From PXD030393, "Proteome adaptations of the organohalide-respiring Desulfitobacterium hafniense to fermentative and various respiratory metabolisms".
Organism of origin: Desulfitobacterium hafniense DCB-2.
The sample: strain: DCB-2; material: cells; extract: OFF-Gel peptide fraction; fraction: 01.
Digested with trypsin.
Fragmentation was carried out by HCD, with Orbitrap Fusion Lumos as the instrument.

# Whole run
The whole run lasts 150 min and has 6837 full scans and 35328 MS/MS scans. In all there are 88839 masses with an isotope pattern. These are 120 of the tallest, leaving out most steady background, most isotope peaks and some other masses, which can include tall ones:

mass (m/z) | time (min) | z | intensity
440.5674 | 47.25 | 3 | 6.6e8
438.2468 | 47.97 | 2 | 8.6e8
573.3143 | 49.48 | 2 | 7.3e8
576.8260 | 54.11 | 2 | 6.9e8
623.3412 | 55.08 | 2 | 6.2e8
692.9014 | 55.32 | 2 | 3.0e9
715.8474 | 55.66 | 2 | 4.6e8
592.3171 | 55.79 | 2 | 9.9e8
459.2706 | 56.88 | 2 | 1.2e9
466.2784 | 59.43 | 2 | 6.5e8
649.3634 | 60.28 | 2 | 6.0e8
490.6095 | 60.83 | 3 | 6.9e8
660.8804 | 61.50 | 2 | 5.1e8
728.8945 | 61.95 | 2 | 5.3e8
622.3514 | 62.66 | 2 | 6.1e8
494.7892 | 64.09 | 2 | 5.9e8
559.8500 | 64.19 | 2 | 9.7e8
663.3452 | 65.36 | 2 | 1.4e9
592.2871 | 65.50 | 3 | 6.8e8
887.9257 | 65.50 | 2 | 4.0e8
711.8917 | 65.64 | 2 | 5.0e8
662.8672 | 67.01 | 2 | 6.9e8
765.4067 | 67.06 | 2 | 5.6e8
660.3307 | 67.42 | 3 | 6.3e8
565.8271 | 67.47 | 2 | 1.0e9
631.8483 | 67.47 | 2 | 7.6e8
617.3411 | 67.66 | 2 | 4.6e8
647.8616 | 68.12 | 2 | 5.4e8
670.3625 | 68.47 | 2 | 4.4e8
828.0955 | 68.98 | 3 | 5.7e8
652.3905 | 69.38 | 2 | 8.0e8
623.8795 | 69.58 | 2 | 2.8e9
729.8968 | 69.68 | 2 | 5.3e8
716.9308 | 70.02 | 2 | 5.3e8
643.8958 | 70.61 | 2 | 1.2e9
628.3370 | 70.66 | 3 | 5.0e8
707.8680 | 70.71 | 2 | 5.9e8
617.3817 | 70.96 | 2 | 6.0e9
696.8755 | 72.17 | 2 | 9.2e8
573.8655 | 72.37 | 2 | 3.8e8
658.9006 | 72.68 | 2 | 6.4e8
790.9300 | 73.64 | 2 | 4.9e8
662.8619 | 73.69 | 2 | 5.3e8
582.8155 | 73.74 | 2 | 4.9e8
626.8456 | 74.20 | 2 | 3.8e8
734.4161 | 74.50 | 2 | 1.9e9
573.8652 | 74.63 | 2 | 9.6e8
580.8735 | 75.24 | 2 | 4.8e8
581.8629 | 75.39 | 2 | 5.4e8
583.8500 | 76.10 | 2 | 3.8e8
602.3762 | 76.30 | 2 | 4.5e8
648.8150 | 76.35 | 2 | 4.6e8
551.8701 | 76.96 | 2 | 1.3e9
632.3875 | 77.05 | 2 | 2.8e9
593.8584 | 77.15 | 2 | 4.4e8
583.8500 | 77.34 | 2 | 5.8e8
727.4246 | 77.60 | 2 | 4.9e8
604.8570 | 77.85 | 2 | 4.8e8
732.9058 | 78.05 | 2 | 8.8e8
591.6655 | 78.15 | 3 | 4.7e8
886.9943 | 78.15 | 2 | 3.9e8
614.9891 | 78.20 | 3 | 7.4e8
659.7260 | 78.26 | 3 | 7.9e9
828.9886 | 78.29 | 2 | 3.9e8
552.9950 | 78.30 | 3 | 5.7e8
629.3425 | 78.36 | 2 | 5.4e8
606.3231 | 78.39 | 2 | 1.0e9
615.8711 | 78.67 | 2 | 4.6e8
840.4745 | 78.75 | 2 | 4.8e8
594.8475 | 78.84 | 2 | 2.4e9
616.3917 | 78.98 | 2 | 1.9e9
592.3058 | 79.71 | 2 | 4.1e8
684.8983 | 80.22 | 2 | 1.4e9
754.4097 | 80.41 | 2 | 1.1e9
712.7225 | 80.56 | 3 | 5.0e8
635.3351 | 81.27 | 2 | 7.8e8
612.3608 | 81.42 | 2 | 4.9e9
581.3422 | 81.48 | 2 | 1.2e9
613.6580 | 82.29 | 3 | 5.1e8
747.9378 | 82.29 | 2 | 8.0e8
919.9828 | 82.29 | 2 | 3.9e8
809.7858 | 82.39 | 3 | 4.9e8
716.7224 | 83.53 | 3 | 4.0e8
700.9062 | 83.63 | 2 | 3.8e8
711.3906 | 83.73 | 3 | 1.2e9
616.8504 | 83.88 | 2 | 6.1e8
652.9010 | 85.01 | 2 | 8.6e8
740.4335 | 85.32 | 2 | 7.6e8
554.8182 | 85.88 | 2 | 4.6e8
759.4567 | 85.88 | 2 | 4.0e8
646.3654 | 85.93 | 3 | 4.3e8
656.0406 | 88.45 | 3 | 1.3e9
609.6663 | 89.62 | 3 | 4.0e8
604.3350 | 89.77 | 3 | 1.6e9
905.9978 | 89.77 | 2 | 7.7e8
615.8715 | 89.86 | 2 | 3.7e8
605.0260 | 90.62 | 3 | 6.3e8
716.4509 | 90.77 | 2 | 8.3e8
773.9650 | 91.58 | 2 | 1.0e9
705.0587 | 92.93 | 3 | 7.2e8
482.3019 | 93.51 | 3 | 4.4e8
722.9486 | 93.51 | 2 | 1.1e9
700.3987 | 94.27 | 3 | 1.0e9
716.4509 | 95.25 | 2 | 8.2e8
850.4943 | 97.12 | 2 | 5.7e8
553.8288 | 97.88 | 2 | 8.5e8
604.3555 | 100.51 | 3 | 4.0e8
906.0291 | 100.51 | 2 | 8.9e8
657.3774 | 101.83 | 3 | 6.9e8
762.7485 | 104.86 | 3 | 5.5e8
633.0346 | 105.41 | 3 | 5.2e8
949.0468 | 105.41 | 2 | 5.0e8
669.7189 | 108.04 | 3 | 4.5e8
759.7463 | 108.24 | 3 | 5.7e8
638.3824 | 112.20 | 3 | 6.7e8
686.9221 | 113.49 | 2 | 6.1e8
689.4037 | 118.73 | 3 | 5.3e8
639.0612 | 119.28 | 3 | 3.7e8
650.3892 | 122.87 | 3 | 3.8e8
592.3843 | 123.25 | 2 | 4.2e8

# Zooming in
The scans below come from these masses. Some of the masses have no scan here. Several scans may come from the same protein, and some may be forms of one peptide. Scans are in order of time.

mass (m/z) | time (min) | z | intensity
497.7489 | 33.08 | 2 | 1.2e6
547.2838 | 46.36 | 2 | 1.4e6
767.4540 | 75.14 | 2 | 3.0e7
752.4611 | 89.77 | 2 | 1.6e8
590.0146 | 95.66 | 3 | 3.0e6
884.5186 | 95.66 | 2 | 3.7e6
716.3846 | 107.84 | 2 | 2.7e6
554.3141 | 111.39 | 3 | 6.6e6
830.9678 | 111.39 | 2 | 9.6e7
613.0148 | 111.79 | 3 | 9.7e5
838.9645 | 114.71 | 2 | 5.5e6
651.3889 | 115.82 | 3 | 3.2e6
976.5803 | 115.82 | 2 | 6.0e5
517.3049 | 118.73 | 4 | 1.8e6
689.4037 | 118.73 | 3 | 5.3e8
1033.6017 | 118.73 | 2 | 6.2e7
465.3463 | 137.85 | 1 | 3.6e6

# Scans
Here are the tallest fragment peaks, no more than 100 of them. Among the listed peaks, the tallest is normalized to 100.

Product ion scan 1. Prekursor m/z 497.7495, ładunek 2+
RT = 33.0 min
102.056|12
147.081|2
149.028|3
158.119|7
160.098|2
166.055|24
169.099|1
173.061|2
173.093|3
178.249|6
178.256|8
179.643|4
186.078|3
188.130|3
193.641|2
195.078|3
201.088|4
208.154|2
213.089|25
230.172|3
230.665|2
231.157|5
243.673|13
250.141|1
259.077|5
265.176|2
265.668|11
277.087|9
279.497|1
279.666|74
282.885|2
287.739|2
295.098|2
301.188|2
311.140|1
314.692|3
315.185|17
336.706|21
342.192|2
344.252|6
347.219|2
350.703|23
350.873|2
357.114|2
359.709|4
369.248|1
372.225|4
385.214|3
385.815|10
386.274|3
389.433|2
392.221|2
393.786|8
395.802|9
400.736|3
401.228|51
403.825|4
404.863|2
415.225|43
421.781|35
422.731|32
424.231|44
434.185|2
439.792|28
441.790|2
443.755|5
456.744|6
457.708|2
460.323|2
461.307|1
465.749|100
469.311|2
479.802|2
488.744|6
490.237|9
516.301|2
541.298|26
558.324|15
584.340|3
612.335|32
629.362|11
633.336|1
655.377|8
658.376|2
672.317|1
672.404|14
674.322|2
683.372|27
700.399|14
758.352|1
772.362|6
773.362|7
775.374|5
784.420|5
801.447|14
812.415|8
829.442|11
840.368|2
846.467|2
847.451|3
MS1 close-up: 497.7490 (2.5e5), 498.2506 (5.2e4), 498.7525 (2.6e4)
Best candidate: (tmt)-RGDAAEM(ox)
Confidence in the match: highly likely
Source protein: Large ribosomal subunit protein bL17 (rplQ, B8G1Z5)
Peak annotations:
  166.055 y1
  295.098 y2
  386.274 b1
  558.324 b3
  629.362 b4
  315.185 b4++
  700.399 b5
  350.703 b5++
  829.442 b6
  415.225 b6++
  277.087 y2-H2O
  541.298 b3-NH3
  612.335 b4-NH3
  683.372 b5-NH3
  342.192 b5-NH3++
  812.415 b6-NH3
  672.404 a5
  801.447 a6
  465.749 prec-CH4SO++
  488.744 prec-H2O++
  102.056 imm(E)
  230.172 cleaved tag

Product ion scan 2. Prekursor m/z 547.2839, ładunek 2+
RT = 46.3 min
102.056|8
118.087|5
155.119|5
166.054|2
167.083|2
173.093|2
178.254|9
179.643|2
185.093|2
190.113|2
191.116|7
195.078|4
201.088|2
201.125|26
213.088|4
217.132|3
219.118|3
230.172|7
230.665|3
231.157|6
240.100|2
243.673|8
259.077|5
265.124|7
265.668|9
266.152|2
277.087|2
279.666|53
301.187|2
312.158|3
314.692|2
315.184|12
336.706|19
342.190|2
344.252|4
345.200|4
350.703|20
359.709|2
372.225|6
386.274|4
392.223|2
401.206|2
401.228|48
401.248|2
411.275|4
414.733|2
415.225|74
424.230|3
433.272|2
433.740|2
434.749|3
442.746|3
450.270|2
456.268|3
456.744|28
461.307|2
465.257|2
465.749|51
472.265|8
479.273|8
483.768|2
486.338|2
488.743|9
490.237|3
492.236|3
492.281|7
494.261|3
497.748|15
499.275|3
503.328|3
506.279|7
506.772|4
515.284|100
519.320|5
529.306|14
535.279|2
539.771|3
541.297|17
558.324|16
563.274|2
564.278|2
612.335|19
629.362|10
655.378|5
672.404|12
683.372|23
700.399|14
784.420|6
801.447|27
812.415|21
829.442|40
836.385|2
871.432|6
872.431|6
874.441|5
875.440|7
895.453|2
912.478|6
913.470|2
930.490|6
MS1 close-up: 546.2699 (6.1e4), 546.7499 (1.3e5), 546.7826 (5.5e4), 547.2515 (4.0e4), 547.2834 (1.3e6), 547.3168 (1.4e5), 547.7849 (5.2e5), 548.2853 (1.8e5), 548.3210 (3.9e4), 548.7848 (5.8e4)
Relative to scan 1, this peptide measures about 99.07 Da heavier. Recurring here: that scan's b1, b3, b4, b4++, b5, b5++, b6 and b6++. Moved by the same mass: that scan's y1 to 265.124 (y2 here).
Best candidate: (tmt)-RGDAAEM(ox)V
Confidence in the match: almost certain
Source protein: Large ribosomal subunit protein bL17 (rplQ, B8G1Z5)
Peak annotations:
  118.087 y1
  265.124 y2
  386.274 b1
  558.324 b3
  629.362 b4
  315.184 b4++
  700.399 b5
  350.703 b5++
  829.442 b6
  415.225 b6++
  488.743 b7++
  201.125 y2-CH4SO
  401.206 y4-CH4SO
  541.297 b3-NH3
  612.335 b4-NH3
  683.372 b5-NH3
  342.190 b5-NH3++
  812.415 b6-NH3
  912.478 b7-CH4SO
  672.404 a5
  801.447 a6
  515.284 prec-CH4SO++
  102.056 imm(E)
  230.172 cleaved tag

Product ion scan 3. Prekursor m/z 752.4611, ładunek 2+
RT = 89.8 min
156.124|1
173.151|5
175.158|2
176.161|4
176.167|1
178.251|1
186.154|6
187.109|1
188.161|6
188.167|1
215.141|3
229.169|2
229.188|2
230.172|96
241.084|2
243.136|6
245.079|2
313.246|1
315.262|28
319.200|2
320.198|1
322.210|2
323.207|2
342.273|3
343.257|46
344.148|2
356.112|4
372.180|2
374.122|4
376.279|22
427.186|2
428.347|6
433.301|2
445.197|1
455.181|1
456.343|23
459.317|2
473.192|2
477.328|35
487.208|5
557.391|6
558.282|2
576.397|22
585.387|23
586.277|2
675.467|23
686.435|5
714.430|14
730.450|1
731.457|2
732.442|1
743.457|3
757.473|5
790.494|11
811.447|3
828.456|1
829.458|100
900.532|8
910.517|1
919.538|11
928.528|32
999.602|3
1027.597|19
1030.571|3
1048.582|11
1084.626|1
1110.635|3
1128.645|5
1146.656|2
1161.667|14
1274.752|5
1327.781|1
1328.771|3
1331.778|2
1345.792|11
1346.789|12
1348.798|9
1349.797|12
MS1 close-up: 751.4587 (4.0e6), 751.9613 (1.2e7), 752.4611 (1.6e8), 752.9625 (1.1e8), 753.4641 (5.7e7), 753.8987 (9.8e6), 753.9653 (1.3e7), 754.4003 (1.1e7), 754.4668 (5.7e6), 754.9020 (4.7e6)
Best candidate: (tmt)-LLEEDVVTK(tmt)
Confidence in the match: almost certain
Source protein: Large ribosomal subunit protein bL17 (rplQ, B8G1Z5)
Peak annotations:
  376.279 y1
  477.328 y2
  576.397 y3
  675.467 y4
  790.494 y5
  919.538 y6
  1048.582 y7
  1161.667 y8
  343.257 b1
  456.343 b2
  585.387 b3
  714.430 b4
  829.458 b5
  928.528 b6
  1027.597 b7
  1128.645 b8
  459.317 y2-H2O
  1030.571 y7-H2O
  811.447 b5-H2O
  910.517 b6-H2O
  1110.635 b8-H2O
  315.262 a1
  428.347 a2
  557.391 a3
  686.435 a4
  900.532 a6
  999.602 a7
  743.457 prec-H2O++
  215.141 internal LE-CO
  243.136 internal LE
  245.079 internal ED
  344.148 internal EDV
  356.112 internal EED-H2O
  372.180 internal LEE
  374.122 internal EED
  473.192 internal EEDV
  487.208 internal LEED
  230.172 cleaved tag

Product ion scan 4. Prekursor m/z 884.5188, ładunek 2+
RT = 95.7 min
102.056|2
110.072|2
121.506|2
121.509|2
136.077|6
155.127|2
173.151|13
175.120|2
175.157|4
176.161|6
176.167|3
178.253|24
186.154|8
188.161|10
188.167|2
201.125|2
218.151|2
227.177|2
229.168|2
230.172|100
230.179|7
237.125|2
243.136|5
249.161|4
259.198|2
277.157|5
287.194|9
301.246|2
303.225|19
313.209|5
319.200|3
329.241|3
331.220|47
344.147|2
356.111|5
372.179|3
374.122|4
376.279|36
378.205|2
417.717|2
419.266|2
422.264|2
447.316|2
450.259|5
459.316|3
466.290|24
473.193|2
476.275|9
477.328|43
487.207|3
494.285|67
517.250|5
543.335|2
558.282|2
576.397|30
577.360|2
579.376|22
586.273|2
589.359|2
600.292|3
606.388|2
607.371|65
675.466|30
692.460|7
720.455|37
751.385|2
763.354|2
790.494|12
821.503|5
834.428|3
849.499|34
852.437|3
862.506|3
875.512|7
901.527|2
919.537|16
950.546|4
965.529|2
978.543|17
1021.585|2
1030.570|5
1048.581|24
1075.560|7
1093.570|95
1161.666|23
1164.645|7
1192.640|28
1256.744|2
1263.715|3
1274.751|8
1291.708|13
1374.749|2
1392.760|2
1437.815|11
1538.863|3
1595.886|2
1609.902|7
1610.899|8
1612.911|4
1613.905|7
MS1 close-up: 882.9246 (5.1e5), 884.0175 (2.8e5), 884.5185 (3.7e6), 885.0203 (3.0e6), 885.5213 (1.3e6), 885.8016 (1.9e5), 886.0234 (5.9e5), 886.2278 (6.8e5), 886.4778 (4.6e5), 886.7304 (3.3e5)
Relative to scan 3, this peptide measures about 264.12 Da heavier. Shared peaks include that scan's y1, y2, y3, y4, y5, y6, y7 and y8. Shifted by that mass: that scan's b1 to 607.371 (b3 here), b2 to 720.455 (b4 here), b3 to 849.499 (b5 here), b4 to 978.543 (b6 here), b5 to 1093.570 (b7 here).
Best candidate: (tmt)-TYLLEEDVVTK(tmt)
Confidence in the match: almost certain
Source protein: Large ribosomal subunit protein bL17 (rplQ, B8G1Z5)
Peak annotations:
  376.279 y1
  477.328 y2
  576.397 y3
  675.466 y4
  790.494 y5
  919.537 y6
  1048.581 y7
  1161.666 y8
  1274.751 y9
  1437.815 y10
  331.220 b1
  494.285 b2
  607.371 b3
  720.455 b4
  849.499 b5
  978.543 b6
  1093.570 b7
  1192.640 b8
  1291.708 b9
  1392.760 b10
  459.316 y2-H2O
  901.527 y6-H2O
  1030.570 y7-H2O
  1256.744 y9-H2O
  476.275 b2-H2O
  589.359 b3-H2O
  1075.560 b7-H2O
  1374.749 b10-H2O
  303.225 a1
  466.290 a2
  579.376 a3
  692.460 a4
  821.503 a5
  950.546 a6
  1164.645 a8
  1263.715 a9
  875.512 prec-H2O++
  201.125 internal VT
  227.177 internal LL
  243.136 internal LE
  249.161 internal YL-CO
  277.157 internal YL
  344.147 internal EDV
  356.111 internal EED-H2O
  372.179 internal LEE
  374.122 internal EED
  473.193 internal EEDV
  487.207 internal LEED
  102.056 imm(E)
  136.077 imm(Y)
  230.172 cleaved tag

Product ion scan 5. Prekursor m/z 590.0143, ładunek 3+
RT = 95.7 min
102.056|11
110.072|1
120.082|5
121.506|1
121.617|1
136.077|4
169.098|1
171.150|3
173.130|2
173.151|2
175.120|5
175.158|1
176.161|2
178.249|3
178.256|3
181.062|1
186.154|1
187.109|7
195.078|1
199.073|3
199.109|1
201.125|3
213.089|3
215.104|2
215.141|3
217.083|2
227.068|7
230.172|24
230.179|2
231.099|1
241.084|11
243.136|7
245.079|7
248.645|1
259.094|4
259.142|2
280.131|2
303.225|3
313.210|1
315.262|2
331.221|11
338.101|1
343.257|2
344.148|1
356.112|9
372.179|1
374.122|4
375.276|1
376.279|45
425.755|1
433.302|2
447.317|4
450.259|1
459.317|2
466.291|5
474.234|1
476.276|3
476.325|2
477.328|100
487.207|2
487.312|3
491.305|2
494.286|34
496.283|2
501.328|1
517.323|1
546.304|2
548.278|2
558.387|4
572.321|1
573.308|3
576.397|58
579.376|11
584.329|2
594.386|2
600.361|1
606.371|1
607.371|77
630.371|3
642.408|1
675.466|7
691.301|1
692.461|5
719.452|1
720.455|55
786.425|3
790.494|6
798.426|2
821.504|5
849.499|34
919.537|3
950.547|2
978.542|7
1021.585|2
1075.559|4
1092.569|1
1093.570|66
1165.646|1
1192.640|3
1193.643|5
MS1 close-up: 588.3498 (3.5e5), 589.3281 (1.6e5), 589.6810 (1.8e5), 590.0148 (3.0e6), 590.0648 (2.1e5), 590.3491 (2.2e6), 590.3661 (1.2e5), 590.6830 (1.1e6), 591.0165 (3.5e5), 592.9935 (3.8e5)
The same neutral mass as scan 4, at another charge and at about the same time. Recurring here: scan 4's b7, b8, y1, y2, y3, y4, y5 and y6.
Best candidate: (tmt)-TYLLEEDVVTK(tmt)
Confidence in the match: almost certain
Source protein: Large ribosomal subunit protein bL17 (rplQ, B8G1Z5)
Peak annotations:
  376.279 y1
  477.328 y2
  576.397 y3
  675.466 y4
  790.494 y5
  919.537 y6
  331.221 b1
  494.286 b2
  607.371 b3
  720.455 b4
  849.499 b5
  978.542 b6
  1093.570 b7
  1192.640 b8
  459.317 y2-H2O
  558.387 y3-H2O
  476.276 b2-H2O
  1075.559 b7-H2O
  303.225 a1
  466.291 a2
  579.376 a3
  692.461 a4
  821.504 a5
  950.547 a6
  173.130 internal VT-CO
  187.109 internal DV-CO
  201.125 internal VT
  215.104 internal DV
  215.141 internal LE-CO
  217.083 internal ED-CO
  227.068 internal ED-H2O
  231.099 internal EE-CO
  241.084 internal EE-H2O
  243.136 internal LE
  245.079 internal ED
  259.094 internal EE
  344.148 internal EDV
  356.112 internal EED-H2O
  372.179 internal LEE
  374.122 internal EED
  487.207 internal LEED
  102.056 imm(E)
  136.077 imm(Y)
  230.172 cleaved tag

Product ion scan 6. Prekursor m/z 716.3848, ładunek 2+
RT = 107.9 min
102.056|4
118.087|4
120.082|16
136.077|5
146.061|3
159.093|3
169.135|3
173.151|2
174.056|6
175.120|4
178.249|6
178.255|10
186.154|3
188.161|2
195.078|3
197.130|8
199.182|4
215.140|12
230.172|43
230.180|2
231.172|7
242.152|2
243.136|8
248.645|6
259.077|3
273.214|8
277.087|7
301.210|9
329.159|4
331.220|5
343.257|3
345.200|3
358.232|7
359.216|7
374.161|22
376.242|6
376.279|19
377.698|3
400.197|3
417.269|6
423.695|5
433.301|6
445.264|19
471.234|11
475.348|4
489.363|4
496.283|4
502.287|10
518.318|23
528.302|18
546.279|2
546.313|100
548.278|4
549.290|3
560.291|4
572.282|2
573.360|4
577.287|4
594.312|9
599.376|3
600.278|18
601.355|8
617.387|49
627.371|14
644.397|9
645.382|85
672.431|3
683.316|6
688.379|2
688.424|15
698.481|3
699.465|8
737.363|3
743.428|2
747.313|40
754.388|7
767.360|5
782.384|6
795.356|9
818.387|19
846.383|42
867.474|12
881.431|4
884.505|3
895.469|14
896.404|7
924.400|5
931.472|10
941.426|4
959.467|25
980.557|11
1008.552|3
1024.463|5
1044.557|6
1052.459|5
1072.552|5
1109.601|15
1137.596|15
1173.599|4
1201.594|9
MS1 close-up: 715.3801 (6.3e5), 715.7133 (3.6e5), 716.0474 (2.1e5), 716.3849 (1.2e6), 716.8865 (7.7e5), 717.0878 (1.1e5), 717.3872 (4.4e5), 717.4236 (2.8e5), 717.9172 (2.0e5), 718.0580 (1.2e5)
Best candidate: RGDAAEM(ox)VLIELV
Confidence in the match: almost certain
Source protein: Large ribosomal subunit protein bL17 (rplQ, B8G1Z5)
Peak annotations:
  118.087 y1
  231.172 y2
  329.159 b3
  400.197 b4
  471.234 b5
  600.278 b6
  747.313 b7
  374.161 b7++
  846.383 b8
  423.695 b8++
  959.467 b9
  1072.552 b10
  1201.594 b11
  683.316 b7-CH4SO
  782.384 b8-CH4SO
  895.469 b9-CH4SO
  1008.552 b10-CH4SO
  1137.596 b11-CH4SO
  572.282 a6
  818.387 a8
  931.472 a9
  1044.557 a10
  1173.599 a11
  102.056 imm(E)

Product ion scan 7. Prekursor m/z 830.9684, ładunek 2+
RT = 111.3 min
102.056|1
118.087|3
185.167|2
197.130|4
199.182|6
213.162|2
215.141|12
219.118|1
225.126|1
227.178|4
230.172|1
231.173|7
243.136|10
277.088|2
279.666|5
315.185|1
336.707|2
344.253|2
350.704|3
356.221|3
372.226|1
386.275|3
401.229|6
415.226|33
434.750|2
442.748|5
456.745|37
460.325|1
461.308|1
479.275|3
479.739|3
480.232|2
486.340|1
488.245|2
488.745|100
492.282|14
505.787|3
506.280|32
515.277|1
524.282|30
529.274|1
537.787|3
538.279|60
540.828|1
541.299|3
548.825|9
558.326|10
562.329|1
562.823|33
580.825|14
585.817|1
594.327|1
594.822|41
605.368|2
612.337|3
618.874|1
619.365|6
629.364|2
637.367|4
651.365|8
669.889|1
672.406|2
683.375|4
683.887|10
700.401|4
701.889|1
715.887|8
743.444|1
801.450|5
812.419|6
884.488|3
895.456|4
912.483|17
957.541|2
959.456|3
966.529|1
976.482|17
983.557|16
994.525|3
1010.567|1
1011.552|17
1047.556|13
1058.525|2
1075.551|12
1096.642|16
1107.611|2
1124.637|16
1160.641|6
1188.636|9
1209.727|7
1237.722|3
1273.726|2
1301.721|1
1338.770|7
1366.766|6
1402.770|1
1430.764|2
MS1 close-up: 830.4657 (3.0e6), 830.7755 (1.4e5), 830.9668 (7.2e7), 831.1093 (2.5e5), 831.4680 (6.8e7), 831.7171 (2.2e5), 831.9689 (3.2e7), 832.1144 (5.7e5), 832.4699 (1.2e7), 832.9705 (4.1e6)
Compared with scan 6, this peptide measures about 229.17 Da heavier. The peaks in common include scan 6's y1 and y2. Shifted by that mass, divided by the ion's charge: scan 6's b3 to 558.326, b4 to 629.364, b5 to 700.401, b7 to 976.482, b7++ to 488.745.
Best candidate: (tmt)-RGDAAEM(ox)VLIELV
Confidence in the match: almost certain
Source protein: Large ribosomal subunit protein bL17 (rplQ, B8G1Z5)
Peak annotations:
  118.087 y1
  231.173 y2
  386.275 b1
  558.326 b3
  629.364 b4
  700.401 b5
  415.226 b6++
  976.482 b7
  488.745 b7++
  1075.551 b8
  538.279 b8++
  1188.636 b9
  594.822 b9++
  1301.721 b10
  651.365 b10++
  1430.764 b11
  715.887 b11++
  213.162 y2-H2O
  541.299 b3-NH3
  612.337 b4-NH3
  683.375 b5-NH3
  812.419 b6-NH3
  912.483 b7-CH4SO
  959.456 b7-NH3
  479.739 b7-H2O++
  480.232 b7-NH3++
  1011.552 b8-CH4SO
  1058.525 b8-NH3
  529.274 b8-H2O++
  1124.637 b9-CH4SO
  585.817 b9-H2O++
  1237.722 b10-CH4SO
  1366.766 b11-CH4SO
  672.406 a5
  1047.556 a8
  1160.641 a9
  1273.726 a10
  1402.770 a11
  199.182 internal LI-CO
  215.141 internal IE-CO
  225.126 internal IE-H2O
  227.178 internal LI
  243.136 internal IE
  277.088 internal EM(ox)
  356.221 internal LIE
  102.056 imm(E)
  230.172 cleaved tag

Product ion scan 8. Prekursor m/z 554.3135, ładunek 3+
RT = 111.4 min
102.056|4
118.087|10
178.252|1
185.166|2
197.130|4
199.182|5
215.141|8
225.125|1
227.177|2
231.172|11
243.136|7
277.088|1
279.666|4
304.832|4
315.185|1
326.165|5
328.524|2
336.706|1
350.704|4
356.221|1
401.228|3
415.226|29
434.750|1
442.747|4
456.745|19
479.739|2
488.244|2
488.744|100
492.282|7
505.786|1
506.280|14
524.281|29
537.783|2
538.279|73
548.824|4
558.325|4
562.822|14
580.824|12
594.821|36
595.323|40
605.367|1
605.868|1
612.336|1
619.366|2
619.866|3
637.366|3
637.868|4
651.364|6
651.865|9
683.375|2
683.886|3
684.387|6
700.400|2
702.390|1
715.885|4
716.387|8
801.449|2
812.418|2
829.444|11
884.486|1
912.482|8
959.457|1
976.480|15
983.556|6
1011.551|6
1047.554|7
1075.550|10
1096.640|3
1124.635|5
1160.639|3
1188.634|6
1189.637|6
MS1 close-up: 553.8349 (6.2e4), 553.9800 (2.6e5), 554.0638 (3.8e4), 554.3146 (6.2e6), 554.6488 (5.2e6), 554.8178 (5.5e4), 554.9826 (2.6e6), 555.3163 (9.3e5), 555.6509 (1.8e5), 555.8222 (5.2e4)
The same neutral mass as scan 7, in a different charge state and at about the same time. The peaks in common include scan 7's b8, b8++, b9, b9++, b10++, b11++, y1 and y2.
Best candidate: (tmt)-RGDAAEM(ox)VLIELV
Confidence in the match: almost certain
Source protein: Large ribosomal subunit protein bL17 (rplQ, B8G1Z5)
Peak annotations:
  118.087 y1
  231.172 y2
  558.325 b3
  279.666 b3++
  315.185 b4++
  700.400 b5
  350.704 b5++
  829.444 b6
  415.226 b6++
  976.480 b7
  488.744 b7++
  1075.550 b8
  538.279 b8++
  1188.634 b9
  594.821 b9++
  651.364 b10++
  715.885 b11++
  612.336 b4-NH3
  683.375 b5-NH3
  812.418 b6-NH3
  912.482 b7-CH4SO
  959.457 b7-NH3
  479.739 b7-H2O++
  1011.551 b8-CH4SO
  1124.635 b9-CH4SO
  801.449 a6
  1047.554 a8
  1160.639 a9
  199.182 internal LI-CO
  215.141 internal IE-CO
  225.125 internal IE-H2O
  227.177 internal LI
  243.136 internal IE
  277.088 internal EM(ox)
  356.221 internal LIE
  102.056 imm(E)
  595.323 b9++ 13C
  651.865 b10++ 13C
  1189.637 b9 13C

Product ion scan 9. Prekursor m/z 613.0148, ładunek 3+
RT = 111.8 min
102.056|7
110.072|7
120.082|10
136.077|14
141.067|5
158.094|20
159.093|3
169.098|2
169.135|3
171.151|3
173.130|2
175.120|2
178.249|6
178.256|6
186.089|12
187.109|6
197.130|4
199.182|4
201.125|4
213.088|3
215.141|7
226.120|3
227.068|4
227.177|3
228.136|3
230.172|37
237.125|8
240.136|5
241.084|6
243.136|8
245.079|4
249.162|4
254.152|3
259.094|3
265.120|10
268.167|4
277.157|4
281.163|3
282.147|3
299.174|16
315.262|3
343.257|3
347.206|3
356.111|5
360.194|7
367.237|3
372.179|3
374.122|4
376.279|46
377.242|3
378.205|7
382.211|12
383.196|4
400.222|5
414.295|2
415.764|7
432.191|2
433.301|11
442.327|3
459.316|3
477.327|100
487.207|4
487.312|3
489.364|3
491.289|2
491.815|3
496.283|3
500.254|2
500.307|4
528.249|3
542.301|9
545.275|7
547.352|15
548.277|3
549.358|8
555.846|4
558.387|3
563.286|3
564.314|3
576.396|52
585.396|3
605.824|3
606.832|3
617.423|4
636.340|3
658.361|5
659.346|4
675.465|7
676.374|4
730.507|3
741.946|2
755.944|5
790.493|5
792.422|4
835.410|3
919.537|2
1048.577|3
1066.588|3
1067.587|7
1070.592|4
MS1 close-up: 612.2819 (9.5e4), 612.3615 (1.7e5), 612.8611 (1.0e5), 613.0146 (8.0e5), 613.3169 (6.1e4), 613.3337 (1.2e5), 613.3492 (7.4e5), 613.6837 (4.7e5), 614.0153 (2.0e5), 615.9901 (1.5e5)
Compared with scan 4, this peptide measures about 69.00 Da heavier. Recurring here: scan 4's y1, y2, y3, y4, y5, y6 and y7. Moved by the same mass: scan 4's b1 to 400.222 (b4 here), b2 to 563.286 (b5 here), b3 to 676.374 (b6 here).
Best candidate: NALTYLLEEDVVTK(tmt)
Confidence in the match: almost certain
Source protein: Large ribosomal subunit protein bL17 (rplQ, B8G1Z5)
Peak annotations:
  376.279 y1
  477.327 y2
  576.396 y3
  675.465 y4
  790.493 y5
  919.537 y6
  1048.577 y7
  186.089 b2
  299.174 b3
  400.222 b4
  563.286 b5
  676.374 b6
  459.316 y2-H2O
  558.387 y3-H2O
  281.163 b3-H2O
  282.147 b3-NH3
  382.211 b4-H2O
  383.196 b4-NH3
  545.275 b5-H2O
  658.361 b6-H2O
  659.346 b6-NH3
  158.094 a2
  173.130 internal VT-CO
  197.130 internal LT-H2O
  199.182 internal LL-CO
  201.125 internal VT
  215.141 internal LT
  227.068 internal ED-H2O
  227.177 internal LL
  237.125 internal TY-CO
  241.084 internal EE-H2O
  243.136 internal LE
  245.079 internal ED
  249.162 internal YL-CO
  259.094 internal EE
  265.120 internal TY
  277.157 internal YL
  356.111 internal EED-H2O
  360.194 internal LTY-H2O
  372.179 internal LEE
  374.122 internal EED
  378.205 internal LTY
  487.207 internal LEED
  491.289 internal LTYL
  102.056 imm(E)
  136.077 imm(Y)
  230.172 cleaved tag

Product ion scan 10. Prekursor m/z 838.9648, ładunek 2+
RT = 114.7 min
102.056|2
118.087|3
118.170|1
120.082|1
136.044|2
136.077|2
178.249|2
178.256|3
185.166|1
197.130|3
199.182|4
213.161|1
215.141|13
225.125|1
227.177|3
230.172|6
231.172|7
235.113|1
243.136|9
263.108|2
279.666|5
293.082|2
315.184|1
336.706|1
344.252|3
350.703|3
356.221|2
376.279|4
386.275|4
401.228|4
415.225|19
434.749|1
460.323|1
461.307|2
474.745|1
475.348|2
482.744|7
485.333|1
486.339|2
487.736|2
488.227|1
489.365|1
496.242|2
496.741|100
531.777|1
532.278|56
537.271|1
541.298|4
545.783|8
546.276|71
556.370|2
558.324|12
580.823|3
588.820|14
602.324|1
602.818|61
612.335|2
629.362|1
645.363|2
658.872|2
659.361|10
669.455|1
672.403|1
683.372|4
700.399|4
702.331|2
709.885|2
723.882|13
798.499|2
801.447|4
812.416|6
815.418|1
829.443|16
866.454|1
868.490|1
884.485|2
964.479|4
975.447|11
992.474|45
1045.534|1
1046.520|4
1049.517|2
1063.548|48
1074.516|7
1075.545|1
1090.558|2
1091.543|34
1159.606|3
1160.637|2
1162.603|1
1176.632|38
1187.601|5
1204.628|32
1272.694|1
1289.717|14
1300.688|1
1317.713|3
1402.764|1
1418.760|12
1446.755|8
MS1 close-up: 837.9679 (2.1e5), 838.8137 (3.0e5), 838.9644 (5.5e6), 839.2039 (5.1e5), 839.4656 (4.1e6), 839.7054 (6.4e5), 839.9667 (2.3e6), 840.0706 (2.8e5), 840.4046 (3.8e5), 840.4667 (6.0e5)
Against scan 7, this peptide measures about 15.99 Da heavier. Recurring here: scan 7's b1, b3, b4, b5, b6++, y1 and y2. Shifted by that mass, divided by the ion's charge: that scan's b7 to 992.474, b7++ to 496.741, b8 to 1091.543, b8++ to 546.276, b9 to 1204.628.
Best candidate: (tmt)-RGDAAEM(diox)VLIELV
Confidence in the match: highly likely
Source protein: Large ribosomal subunit protein bL17 (rplQ, B8G1Z5)
Peak annotations:
  118.087 y1
  231.172 y2
  386.275 b1
  558.324 b3
  629.362 b4
  700.399 b5
  829.443 b6
  415.225 b6++
  992.474 b7
  496.741 b7++
  1091.543 b8
  546.276 b8++
  1204.628 b9
  602.818 b9++
  1317.713 b10
  659.361 b10++
  1446.755 b11
  723.882 b11++
  213.161 y2-H2O
  541.298 b3-NH3
  612.335 b4-NH3
  683.372 b5-NH3
  812.416 b6-NH3
  975.447 b7-NH3
  487.736 b7-H2O++
  488.227 b7-NH3++
  1074.516 b8-NH3
  537.271 b8-H2O++
  1187.601 b9-NH3
  1300.688 b10-NH3
  672.403 a5
  801.447 a6
  964.479 a7
  1063.548 a8
  1176.632 a9
  1289.717 a10
  1418.760 a11
  199.182 internal LI-CO
  215.141 internal IE-CO
  225.125 internal IE-H2O
  227.177 internal LI
  235.113 internal M(diox)V-CO
  243.136 internal IE
  263.108 internal M(diox)V
  293.082 internal EM(diox)
  356.221 internal LIE
  102.056 imm(E)
  230.172 cleaved tag

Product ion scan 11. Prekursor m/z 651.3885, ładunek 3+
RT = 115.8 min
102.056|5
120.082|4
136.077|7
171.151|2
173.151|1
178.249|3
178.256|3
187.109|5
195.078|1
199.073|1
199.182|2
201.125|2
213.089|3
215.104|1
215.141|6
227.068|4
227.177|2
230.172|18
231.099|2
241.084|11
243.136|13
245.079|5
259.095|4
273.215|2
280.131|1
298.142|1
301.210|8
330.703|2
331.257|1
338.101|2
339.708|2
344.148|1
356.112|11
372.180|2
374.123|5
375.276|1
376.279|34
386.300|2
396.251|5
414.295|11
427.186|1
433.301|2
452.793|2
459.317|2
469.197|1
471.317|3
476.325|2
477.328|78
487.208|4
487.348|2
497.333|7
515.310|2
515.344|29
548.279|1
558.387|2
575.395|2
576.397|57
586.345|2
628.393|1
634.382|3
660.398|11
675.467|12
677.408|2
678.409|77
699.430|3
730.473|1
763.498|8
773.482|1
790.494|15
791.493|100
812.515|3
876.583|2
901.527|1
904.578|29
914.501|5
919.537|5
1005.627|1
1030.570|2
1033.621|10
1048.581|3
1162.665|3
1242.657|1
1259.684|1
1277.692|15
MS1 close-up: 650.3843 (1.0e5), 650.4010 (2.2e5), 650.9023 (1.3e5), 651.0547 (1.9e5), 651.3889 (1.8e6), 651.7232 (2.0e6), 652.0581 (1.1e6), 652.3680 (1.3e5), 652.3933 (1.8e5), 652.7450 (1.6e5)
Relative to scan 9, the neutral mass is about 115.12 Da heavier. Shared peaks include that scan's y1, y2, y3, y4, y5, y6 and y7. Moved by the same mass: scan 9's b2 to 301.210 (b1 here), b3 to 414.295 (b2 here), b4 to 515.344 (b3 here), b5 to 678.409 (b4 here), b6 to 791.493 (b5 here).
Best candidate: (tmt)-ALTYLLEEDVVTK(tmt)
Confidence in the match: almost certain
Source protein: Large ribosomal subunit protein bL17 (rplQ, B8G1Z5)
Peak annotations:
  376.279 y1
  477.328 y2
  576.397 y3
  675.467 y4
  790.494 y5
  919.537 y6
  1048.581 y7
  301.210 b1
  414.295 b2
  515.344 b3
  678.409 b4
  791.493 b5
  904.578 b6
  1033.621 b7
  1162.665 b8
  1277.692 b9
  459.317 y2-H2O
  558.387 y3-H2O
  901.527 y6-H2O
  1030.570 y7-H2O
  497.333 b3-H2O
  660.398 b4-H2O
  773.482 b5-H2O
  1259.684 b9-H2O
  273.215 a1
  386.300 a2
  487.348 a3
  763.498 a5
  876.583 a6
  1005.627 a7
  187.109 internal DV-CO
  199.182 internal LL-CO
  201.125 internal VT
  215.104 internal DV
  215.141 internal LT
  227.068 internal ED-H2O
  227.177 internal LL
  231.099 internal EE-CO
  241.084 internal EE-H2O
  243.136 internal LE
  245.079 internal ED
  259.095 internal EE
  344.148 internal EDV
  356.112 internal EED-H2O
  372.180 internal LEE
  374.123 internal EED
  487.208 internal LEED
  102.056 imm(E)
  136.077 imm(Y)
  230.172 cleaved tag

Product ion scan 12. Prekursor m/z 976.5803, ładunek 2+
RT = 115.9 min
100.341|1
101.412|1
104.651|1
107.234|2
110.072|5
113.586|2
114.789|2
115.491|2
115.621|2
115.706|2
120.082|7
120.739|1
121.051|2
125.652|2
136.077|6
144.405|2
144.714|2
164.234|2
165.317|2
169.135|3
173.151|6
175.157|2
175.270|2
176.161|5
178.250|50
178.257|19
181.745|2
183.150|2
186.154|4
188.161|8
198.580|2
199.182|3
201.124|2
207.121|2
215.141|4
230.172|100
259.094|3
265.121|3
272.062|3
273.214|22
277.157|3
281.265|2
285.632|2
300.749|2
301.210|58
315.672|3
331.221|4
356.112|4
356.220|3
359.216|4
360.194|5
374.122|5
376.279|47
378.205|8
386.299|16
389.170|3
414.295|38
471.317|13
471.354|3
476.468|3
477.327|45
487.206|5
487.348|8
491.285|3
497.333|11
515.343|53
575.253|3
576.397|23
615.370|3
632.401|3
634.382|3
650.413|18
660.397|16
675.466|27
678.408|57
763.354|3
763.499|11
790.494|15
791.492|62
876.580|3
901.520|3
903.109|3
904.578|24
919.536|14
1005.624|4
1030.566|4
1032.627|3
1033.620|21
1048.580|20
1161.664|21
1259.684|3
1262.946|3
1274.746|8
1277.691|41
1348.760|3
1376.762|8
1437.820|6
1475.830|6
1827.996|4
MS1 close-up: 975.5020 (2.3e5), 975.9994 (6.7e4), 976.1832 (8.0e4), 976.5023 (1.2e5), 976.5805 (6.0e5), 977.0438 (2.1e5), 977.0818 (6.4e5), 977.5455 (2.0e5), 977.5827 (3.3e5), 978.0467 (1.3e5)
The same neutral mass as scan 11, at another charge and at about the same time. Recurring here: scan 11's b9, y1, y2, y3, y4, y5, y6 and y7.
Best candidate: (tmt)-ALTYLLEEDVVTK(tmt)
Confidence in the match: almost certain
Source protein: Large ribosomal subunit protein bL17 (rplQ, B8G1Z5)
Peak annotations:
  376.279 y1
  477.327 y2
  576.397 y3
  675.466 y4
  790.494 y5
  919.536 y6
  1048.580 y7
  1161.664 y8
  1274.746 y9
  1437.820 y10
  301.210 b1
  414.295 b2
  515.343 b3
  678.408 b4
  791.492 b5
  904.578 b6
  1033.620 b7
  1277.691 b9
  1376.762 b10
  1475.830 b11
  901.520 y6-H2O
  1030.566 y7-H2O
  497.333 b3-H2O
  660.397 b4-H2O
  1259.684 b9-H2O
  273.214 a1
  386.299 a2
  487.348 a3
  650.413 a4
  763.499 a5
  876.580 a6
  1005.624 a7
  1348.760 a10
  201.124 internal VT
  215.141 internal LT
  259.094 internal EE
  265.121 internal TY
  277.157 internal YL
  356.112 internal EED-H2O
  356.220 internal LLE
  360.194 internal LTY-H2O
  374.122 internal EED
  378.205 internal LTY
  487.206 internal LEED
  136.077 imm(Y)
  230.172 cleaved tag

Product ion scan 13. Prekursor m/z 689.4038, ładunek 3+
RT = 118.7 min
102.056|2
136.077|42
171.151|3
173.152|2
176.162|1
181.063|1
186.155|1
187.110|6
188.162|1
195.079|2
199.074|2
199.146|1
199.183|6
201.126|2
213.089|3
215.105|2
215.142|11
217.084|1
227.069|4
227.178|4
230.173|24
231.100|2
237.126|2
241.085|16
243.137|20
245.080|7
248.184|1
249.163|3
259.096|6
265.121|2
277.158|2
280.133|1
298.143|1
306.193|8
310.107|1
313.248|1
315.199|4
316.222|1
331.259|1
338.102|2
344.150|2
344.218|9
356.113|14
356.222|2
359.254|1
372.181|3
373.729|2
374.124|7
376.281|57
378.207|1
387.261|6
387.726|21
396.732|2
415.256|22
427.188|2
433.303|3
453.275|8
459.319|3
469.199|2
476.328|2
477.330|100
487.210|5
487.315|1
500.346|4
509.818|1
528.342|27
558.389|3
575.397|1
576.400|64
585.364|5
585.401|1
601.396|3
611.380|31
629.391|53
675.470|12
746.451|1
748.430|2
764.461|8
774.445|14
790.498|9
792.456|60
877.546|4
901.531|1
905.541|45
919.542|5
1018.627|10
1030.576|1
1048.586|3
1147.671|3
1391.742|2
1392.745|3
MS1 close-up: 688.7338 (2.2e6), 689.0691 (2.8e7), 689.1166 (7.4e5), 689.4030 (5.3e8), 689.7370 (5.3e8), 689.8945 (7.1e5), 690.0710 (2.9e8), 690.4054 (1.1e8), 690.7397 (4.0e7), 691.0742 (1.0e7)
Compared with scan 9, this peptide measures about 229.17 Da heavier. Recurring here: scan 9's y1, y2, y3, y4, y5, y6 and y7. Moved by the same mass: scan 9's b2 to 415.256, b3 to 528.342, b4 to 629.391, b5 to 792.456, b6 to 905.541.
Best candidate: (tmt)-NALTYLLEEDVVTK(tmt)
Confidence in the match: almost certain
Source protein: Large ribosomal subunit protein bL17 (rplQ, B8G1Z5)
Peak annotations:
  376.281 y1
  477.330 y2
  576.400 y3
  675.470 y4
  790.498 y5
  919.542 y6
  1048.586 y7
  344.218 b1
  415.256 b2
  528.342 b3
  629.391 b4
  792.456 b5
  905.541 b6
  1018.627 b7
  1147.671 b8
  1391.742 b10
  359.254 y1-NH3
  459.319 y2-H2O
  558.389 y3-H2O
  901.531 y6-H2O
  1030.576 y7-H2O
  611.380 b4-H2O
  774.445 b5-H2O
  316.222 a1
  387.261 a2
  500.346 a3
  601.396 a4
  764.461 a5
  877.546 a6
  171.151 internal VV-CO
  187.110 internal DV-CO
  199.146 internal VV
  199.183 internal LL-CO
  201.126 internal VT
  215.105 internal DV
  215.142 internal LT
  217.084 internal ED-CO
  227.069 internal ED-H2O
  227.178 internal LL
  231.100 internal EE-CO
  237.126 internal TY-CO
  241.085 internal EE-H2O
  243.137 internal LE
  245.080 internal ED
  249.163 internal YL-CO
  259.096 internal EE
  265.121 internal TY
  277.158 internal YL
  344.150 internal EDV
  356.113 internal EED-H2O
  356.222 internal LLE
  372.181 internal LEE
  374.124 internal EED
  378.207 internal LTY
  487.210 internal LEED
  102.056 imm(E)
  136.077 imm(Y)
  230.173 cleaved tag
  1392.745 b10 13C

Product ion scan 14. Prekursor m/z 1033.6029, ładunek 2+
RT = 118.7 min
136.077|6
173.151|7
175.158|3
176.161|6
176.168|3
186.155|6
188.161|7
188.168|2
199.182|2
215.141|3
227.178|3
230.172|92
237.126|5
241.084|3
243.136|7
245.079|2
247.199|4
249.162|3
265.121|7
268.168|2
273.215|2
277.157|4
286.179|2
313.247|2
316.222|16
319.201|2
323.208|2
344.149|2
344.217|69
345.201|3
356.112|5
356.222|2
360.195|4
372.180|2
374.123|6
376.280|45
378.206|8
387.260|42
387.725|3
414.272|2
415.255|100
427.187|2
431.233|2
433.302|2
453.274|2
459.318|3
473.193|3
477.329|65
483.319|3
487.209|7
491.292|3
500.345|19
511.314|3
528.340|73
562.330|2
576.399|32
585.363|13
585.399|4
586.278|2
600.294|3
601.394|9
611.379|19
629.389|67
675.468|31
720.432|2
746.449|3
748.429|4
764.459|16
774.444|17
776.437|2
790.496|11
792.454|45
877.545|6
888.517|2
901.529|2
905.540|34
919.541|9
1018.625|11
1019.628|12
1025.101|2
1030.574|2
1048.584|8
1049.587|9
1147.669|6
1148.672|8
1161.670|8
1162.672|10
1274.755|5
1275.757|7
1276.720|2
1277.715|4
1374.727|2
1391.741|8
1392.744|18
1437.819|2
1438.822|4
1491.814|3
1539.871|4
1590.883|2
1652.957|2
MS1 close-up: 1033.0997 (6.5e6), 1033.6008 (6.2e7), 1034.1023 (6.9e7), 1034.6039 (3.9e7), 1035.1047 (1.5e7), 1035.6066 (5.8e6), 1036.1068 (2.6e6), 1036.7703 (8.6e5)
The same neutral mass as scan 13, in a different charge state and at about the same time. Recurring here: that scan's b10, y1, y2, y3, y4, y5, y6 and y7.
Best candidate: (tmt)-NALTYLLEEDVVTK(tmt)
Confidence in the match: almost certain
Source protein: Large ribosomal subunit protein bL17 (rplQ, B8G1Z5)
Peak annotations:
  376.280 y1
  477.329 y2
  576.399 y3
  675.468 y4
  790.496 y5
  919.541 y6
  1048.584 y7
  1161.670 y8
  1274.755 y9
  1437.819 y10
  344.217 b1
  415.255 b2
  528.340 b3
  629.389 b4
  792.454 b5
  905.540 b6
  1018.625 b7
  1147.669 b8
  1276.720 b9
  1391.741 b10
  459.318 y2-H2O
  901.529 y6-H2O
  1030.574 y7-H2O
  511.314 b3-NH3
  611.379 b4-H2O
  774.444 b5-H2O
  888.517 b6-NH3
  1374.727 b10-NH3
  316.222 a1
  387.260 a2
  500.345 a3
  601.394 a4
  764.459 a5
  877.545 a6
  1025.101 prec-NH3++
  199.182 internal LL-CO
  215.141 internal LT
  227.178 internal LL
  237.126 internal TY-CO
  243.136 internal LE
  245.079 internal ED
  249.162 internal YL-CO
  265.121 internal TY
  268.168 internal ALT-H2O
  277.157 internal YL
  286.179 internal ALT
  344.149 internal EDV
  356.112 internal EED-H2O
  356.222 internal LLE
  360.195 internal LTY-H2O
  372.180 internal LEE
  374.123 internal EED
  378.206 internal LTY
  473.193 internal EEDV
  487.209 internal LEED
  491.292 internal LTYL
  136.077 imm(Y)
  230.172 cleaved tag
  1019.628 b7 13C
  1049.587 y7 13C
  1148.672 b8 13C
  1162.672 y8 13C
  1275.757 y9 13C

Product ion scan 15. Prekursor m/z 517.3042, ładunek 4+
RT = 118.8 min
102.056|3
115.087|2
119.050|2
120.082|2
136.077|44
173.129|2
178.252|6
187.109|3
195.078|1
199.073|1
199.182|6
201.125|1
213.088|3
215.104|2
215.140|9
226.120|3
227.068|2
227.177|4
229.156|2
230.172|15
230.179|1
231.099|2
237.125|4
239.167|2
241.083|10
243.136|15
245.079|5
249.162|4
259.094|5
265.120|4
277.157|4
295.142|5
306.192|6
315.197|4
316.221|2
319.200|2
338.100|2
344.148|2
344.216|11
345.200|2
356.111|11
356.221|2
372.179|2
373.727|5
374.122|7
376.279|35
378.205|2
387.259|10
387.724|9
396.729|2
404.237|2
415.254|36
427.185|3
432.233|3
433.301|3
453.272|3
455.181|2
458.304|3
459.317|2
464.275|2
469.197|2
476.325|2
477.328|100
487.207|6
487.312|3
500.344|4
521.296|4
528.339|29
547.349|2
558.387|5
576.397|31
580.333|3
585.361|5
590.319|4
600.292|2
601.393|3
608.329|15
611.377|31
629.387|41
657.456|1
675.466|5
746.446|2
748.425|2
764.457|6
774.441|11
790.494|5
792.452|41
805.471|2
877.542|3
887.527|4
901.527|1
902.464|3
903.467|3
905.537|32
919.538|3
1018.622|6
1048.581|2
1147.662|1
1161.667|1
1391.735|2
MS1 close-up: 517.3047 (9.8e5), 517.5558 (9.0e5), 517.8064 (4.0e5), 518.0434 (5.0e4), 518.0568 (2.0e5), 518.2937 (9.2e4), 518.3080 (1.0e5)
Same neutral mass as scan 13, in a different charge state and at about the same time. Recurring here: scan 13's b10, y1, y2, y3, y4, y5, y6 and y7.
Best candidate: (tmt)-NALTYLLEEDVVTK(tmt)
Confidence in the match: almost certain
Source protein: Large ribosomal subunit protein bL17 (rplQ, B8G1Z5)
Peak annotations:
  376.279 y1
  477.328 y2
  239.167 y2++
  576.397 y3
  675.466 y4
  790.494 y5
  919.538 y6
  1048.581 y7
  1161.667 y8
  344.216 b1
  415.254 b2
  528.339 b3
  629.387 b4
  792.452 b5
  905.537 b6
  1018.622 b7
  1147.662 b8
  1391.735 b10
  459.317 y2-H2O
  558.387 y3-H2O
  657.456 y4-H2O
  901.527 y6-H2O
  611.377 b4-H2O
  774.441 b5-H2O
  887.527 b6-H2O
  316.221 a1
  387.259 a2
  500.344 a3
  601.393 a4
  764.457 a5
  877.542 a6
  173.129 internal VT-CO
  187.109 internal DV-CO
  199.182 internal LL-CO
  201.125 internal VT
  215.104 internal DV
  215.140 internal LT
  227.068 internal ED-H2O
  227.177 internal LL
  231.099 internal EE-CO
  237.125 internal TY-CO
  241.083 internal EE-H2O
  243.136 internal LE
  245.079 internal ED
  249.162 internal YL-CO
  259.094 internal EE
  265.120 internal TY
  277.157 internal YL
  344.148 internal EDV
  356.111 internal EED-H2O
  356.221 internal LLE
  372.179 internal LEE
  374.122 internal EED
  378.205 internal LTY
  487.207 internal LEED
  102.056 imm(E)
  136.077 imm(Y)
  230.172 cleaved tag

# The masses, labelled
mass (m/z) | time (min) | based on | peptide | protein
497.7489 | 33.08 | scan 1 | (tmt)-RGDAAEM(ox) | rplQ
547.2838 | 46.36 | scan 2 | (tmt)-RGDAAEM(ox)V | rplQ
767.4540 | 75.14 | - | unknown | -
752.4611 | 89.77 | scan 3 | (tmt)-LLEEDVVTK(tmt) | rplQ
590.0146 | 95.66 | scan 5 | (tmt)-TYLLEEDVVTK(tmt) | rplQ
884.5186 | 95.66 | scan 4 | (tmt)-TYLLEEDVVTK(tmt) | rplQ
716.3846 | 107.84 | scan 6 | RGDAAEM(ox)VLIELV | rplQ
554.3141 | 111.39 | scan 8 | (tmt)-RGDAAEM(ox)VLIELV | rplQ
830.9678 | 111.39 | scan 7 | (tmt)-RGDAAEM(ox)VLIELV | rplQ
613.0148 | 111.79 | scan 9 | NALTYLLEEDVVTK(tmt) | rplQ
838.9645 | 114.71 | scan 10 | (tmt)-RGDAAEM(diox)VLIELV | rplQ
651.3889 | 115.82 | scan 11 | (tmt)-ALTYLLEEDVVTK(tmt) | rplQ
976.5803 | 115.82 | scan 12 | (tmt)-ALTYLLEEDVVTK(tmt) | rplQ
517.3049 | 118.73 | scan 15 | (tmt)-NALTYLLEEDVVTK(tmt) | rplQ
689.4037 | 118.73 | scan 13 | (tmt)-NALTYLLEEDVVTK(tmt) | rplQ
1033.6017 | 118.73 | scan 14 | (tmt)-NALTYLLEEDVVTK(tmt) | rplQ
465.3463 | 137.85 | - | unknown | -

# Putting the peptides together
- Scans 1, 2, 3, 4, 5, 6, 7, 8, 9, 10, 11, 12, 13, 14 and 15: 7 peptides of Large ribosomal subunit protein bL17 (rplQ, B8G1Z5). These scans cover residues 61-74 and 100-112 of its 112 residues.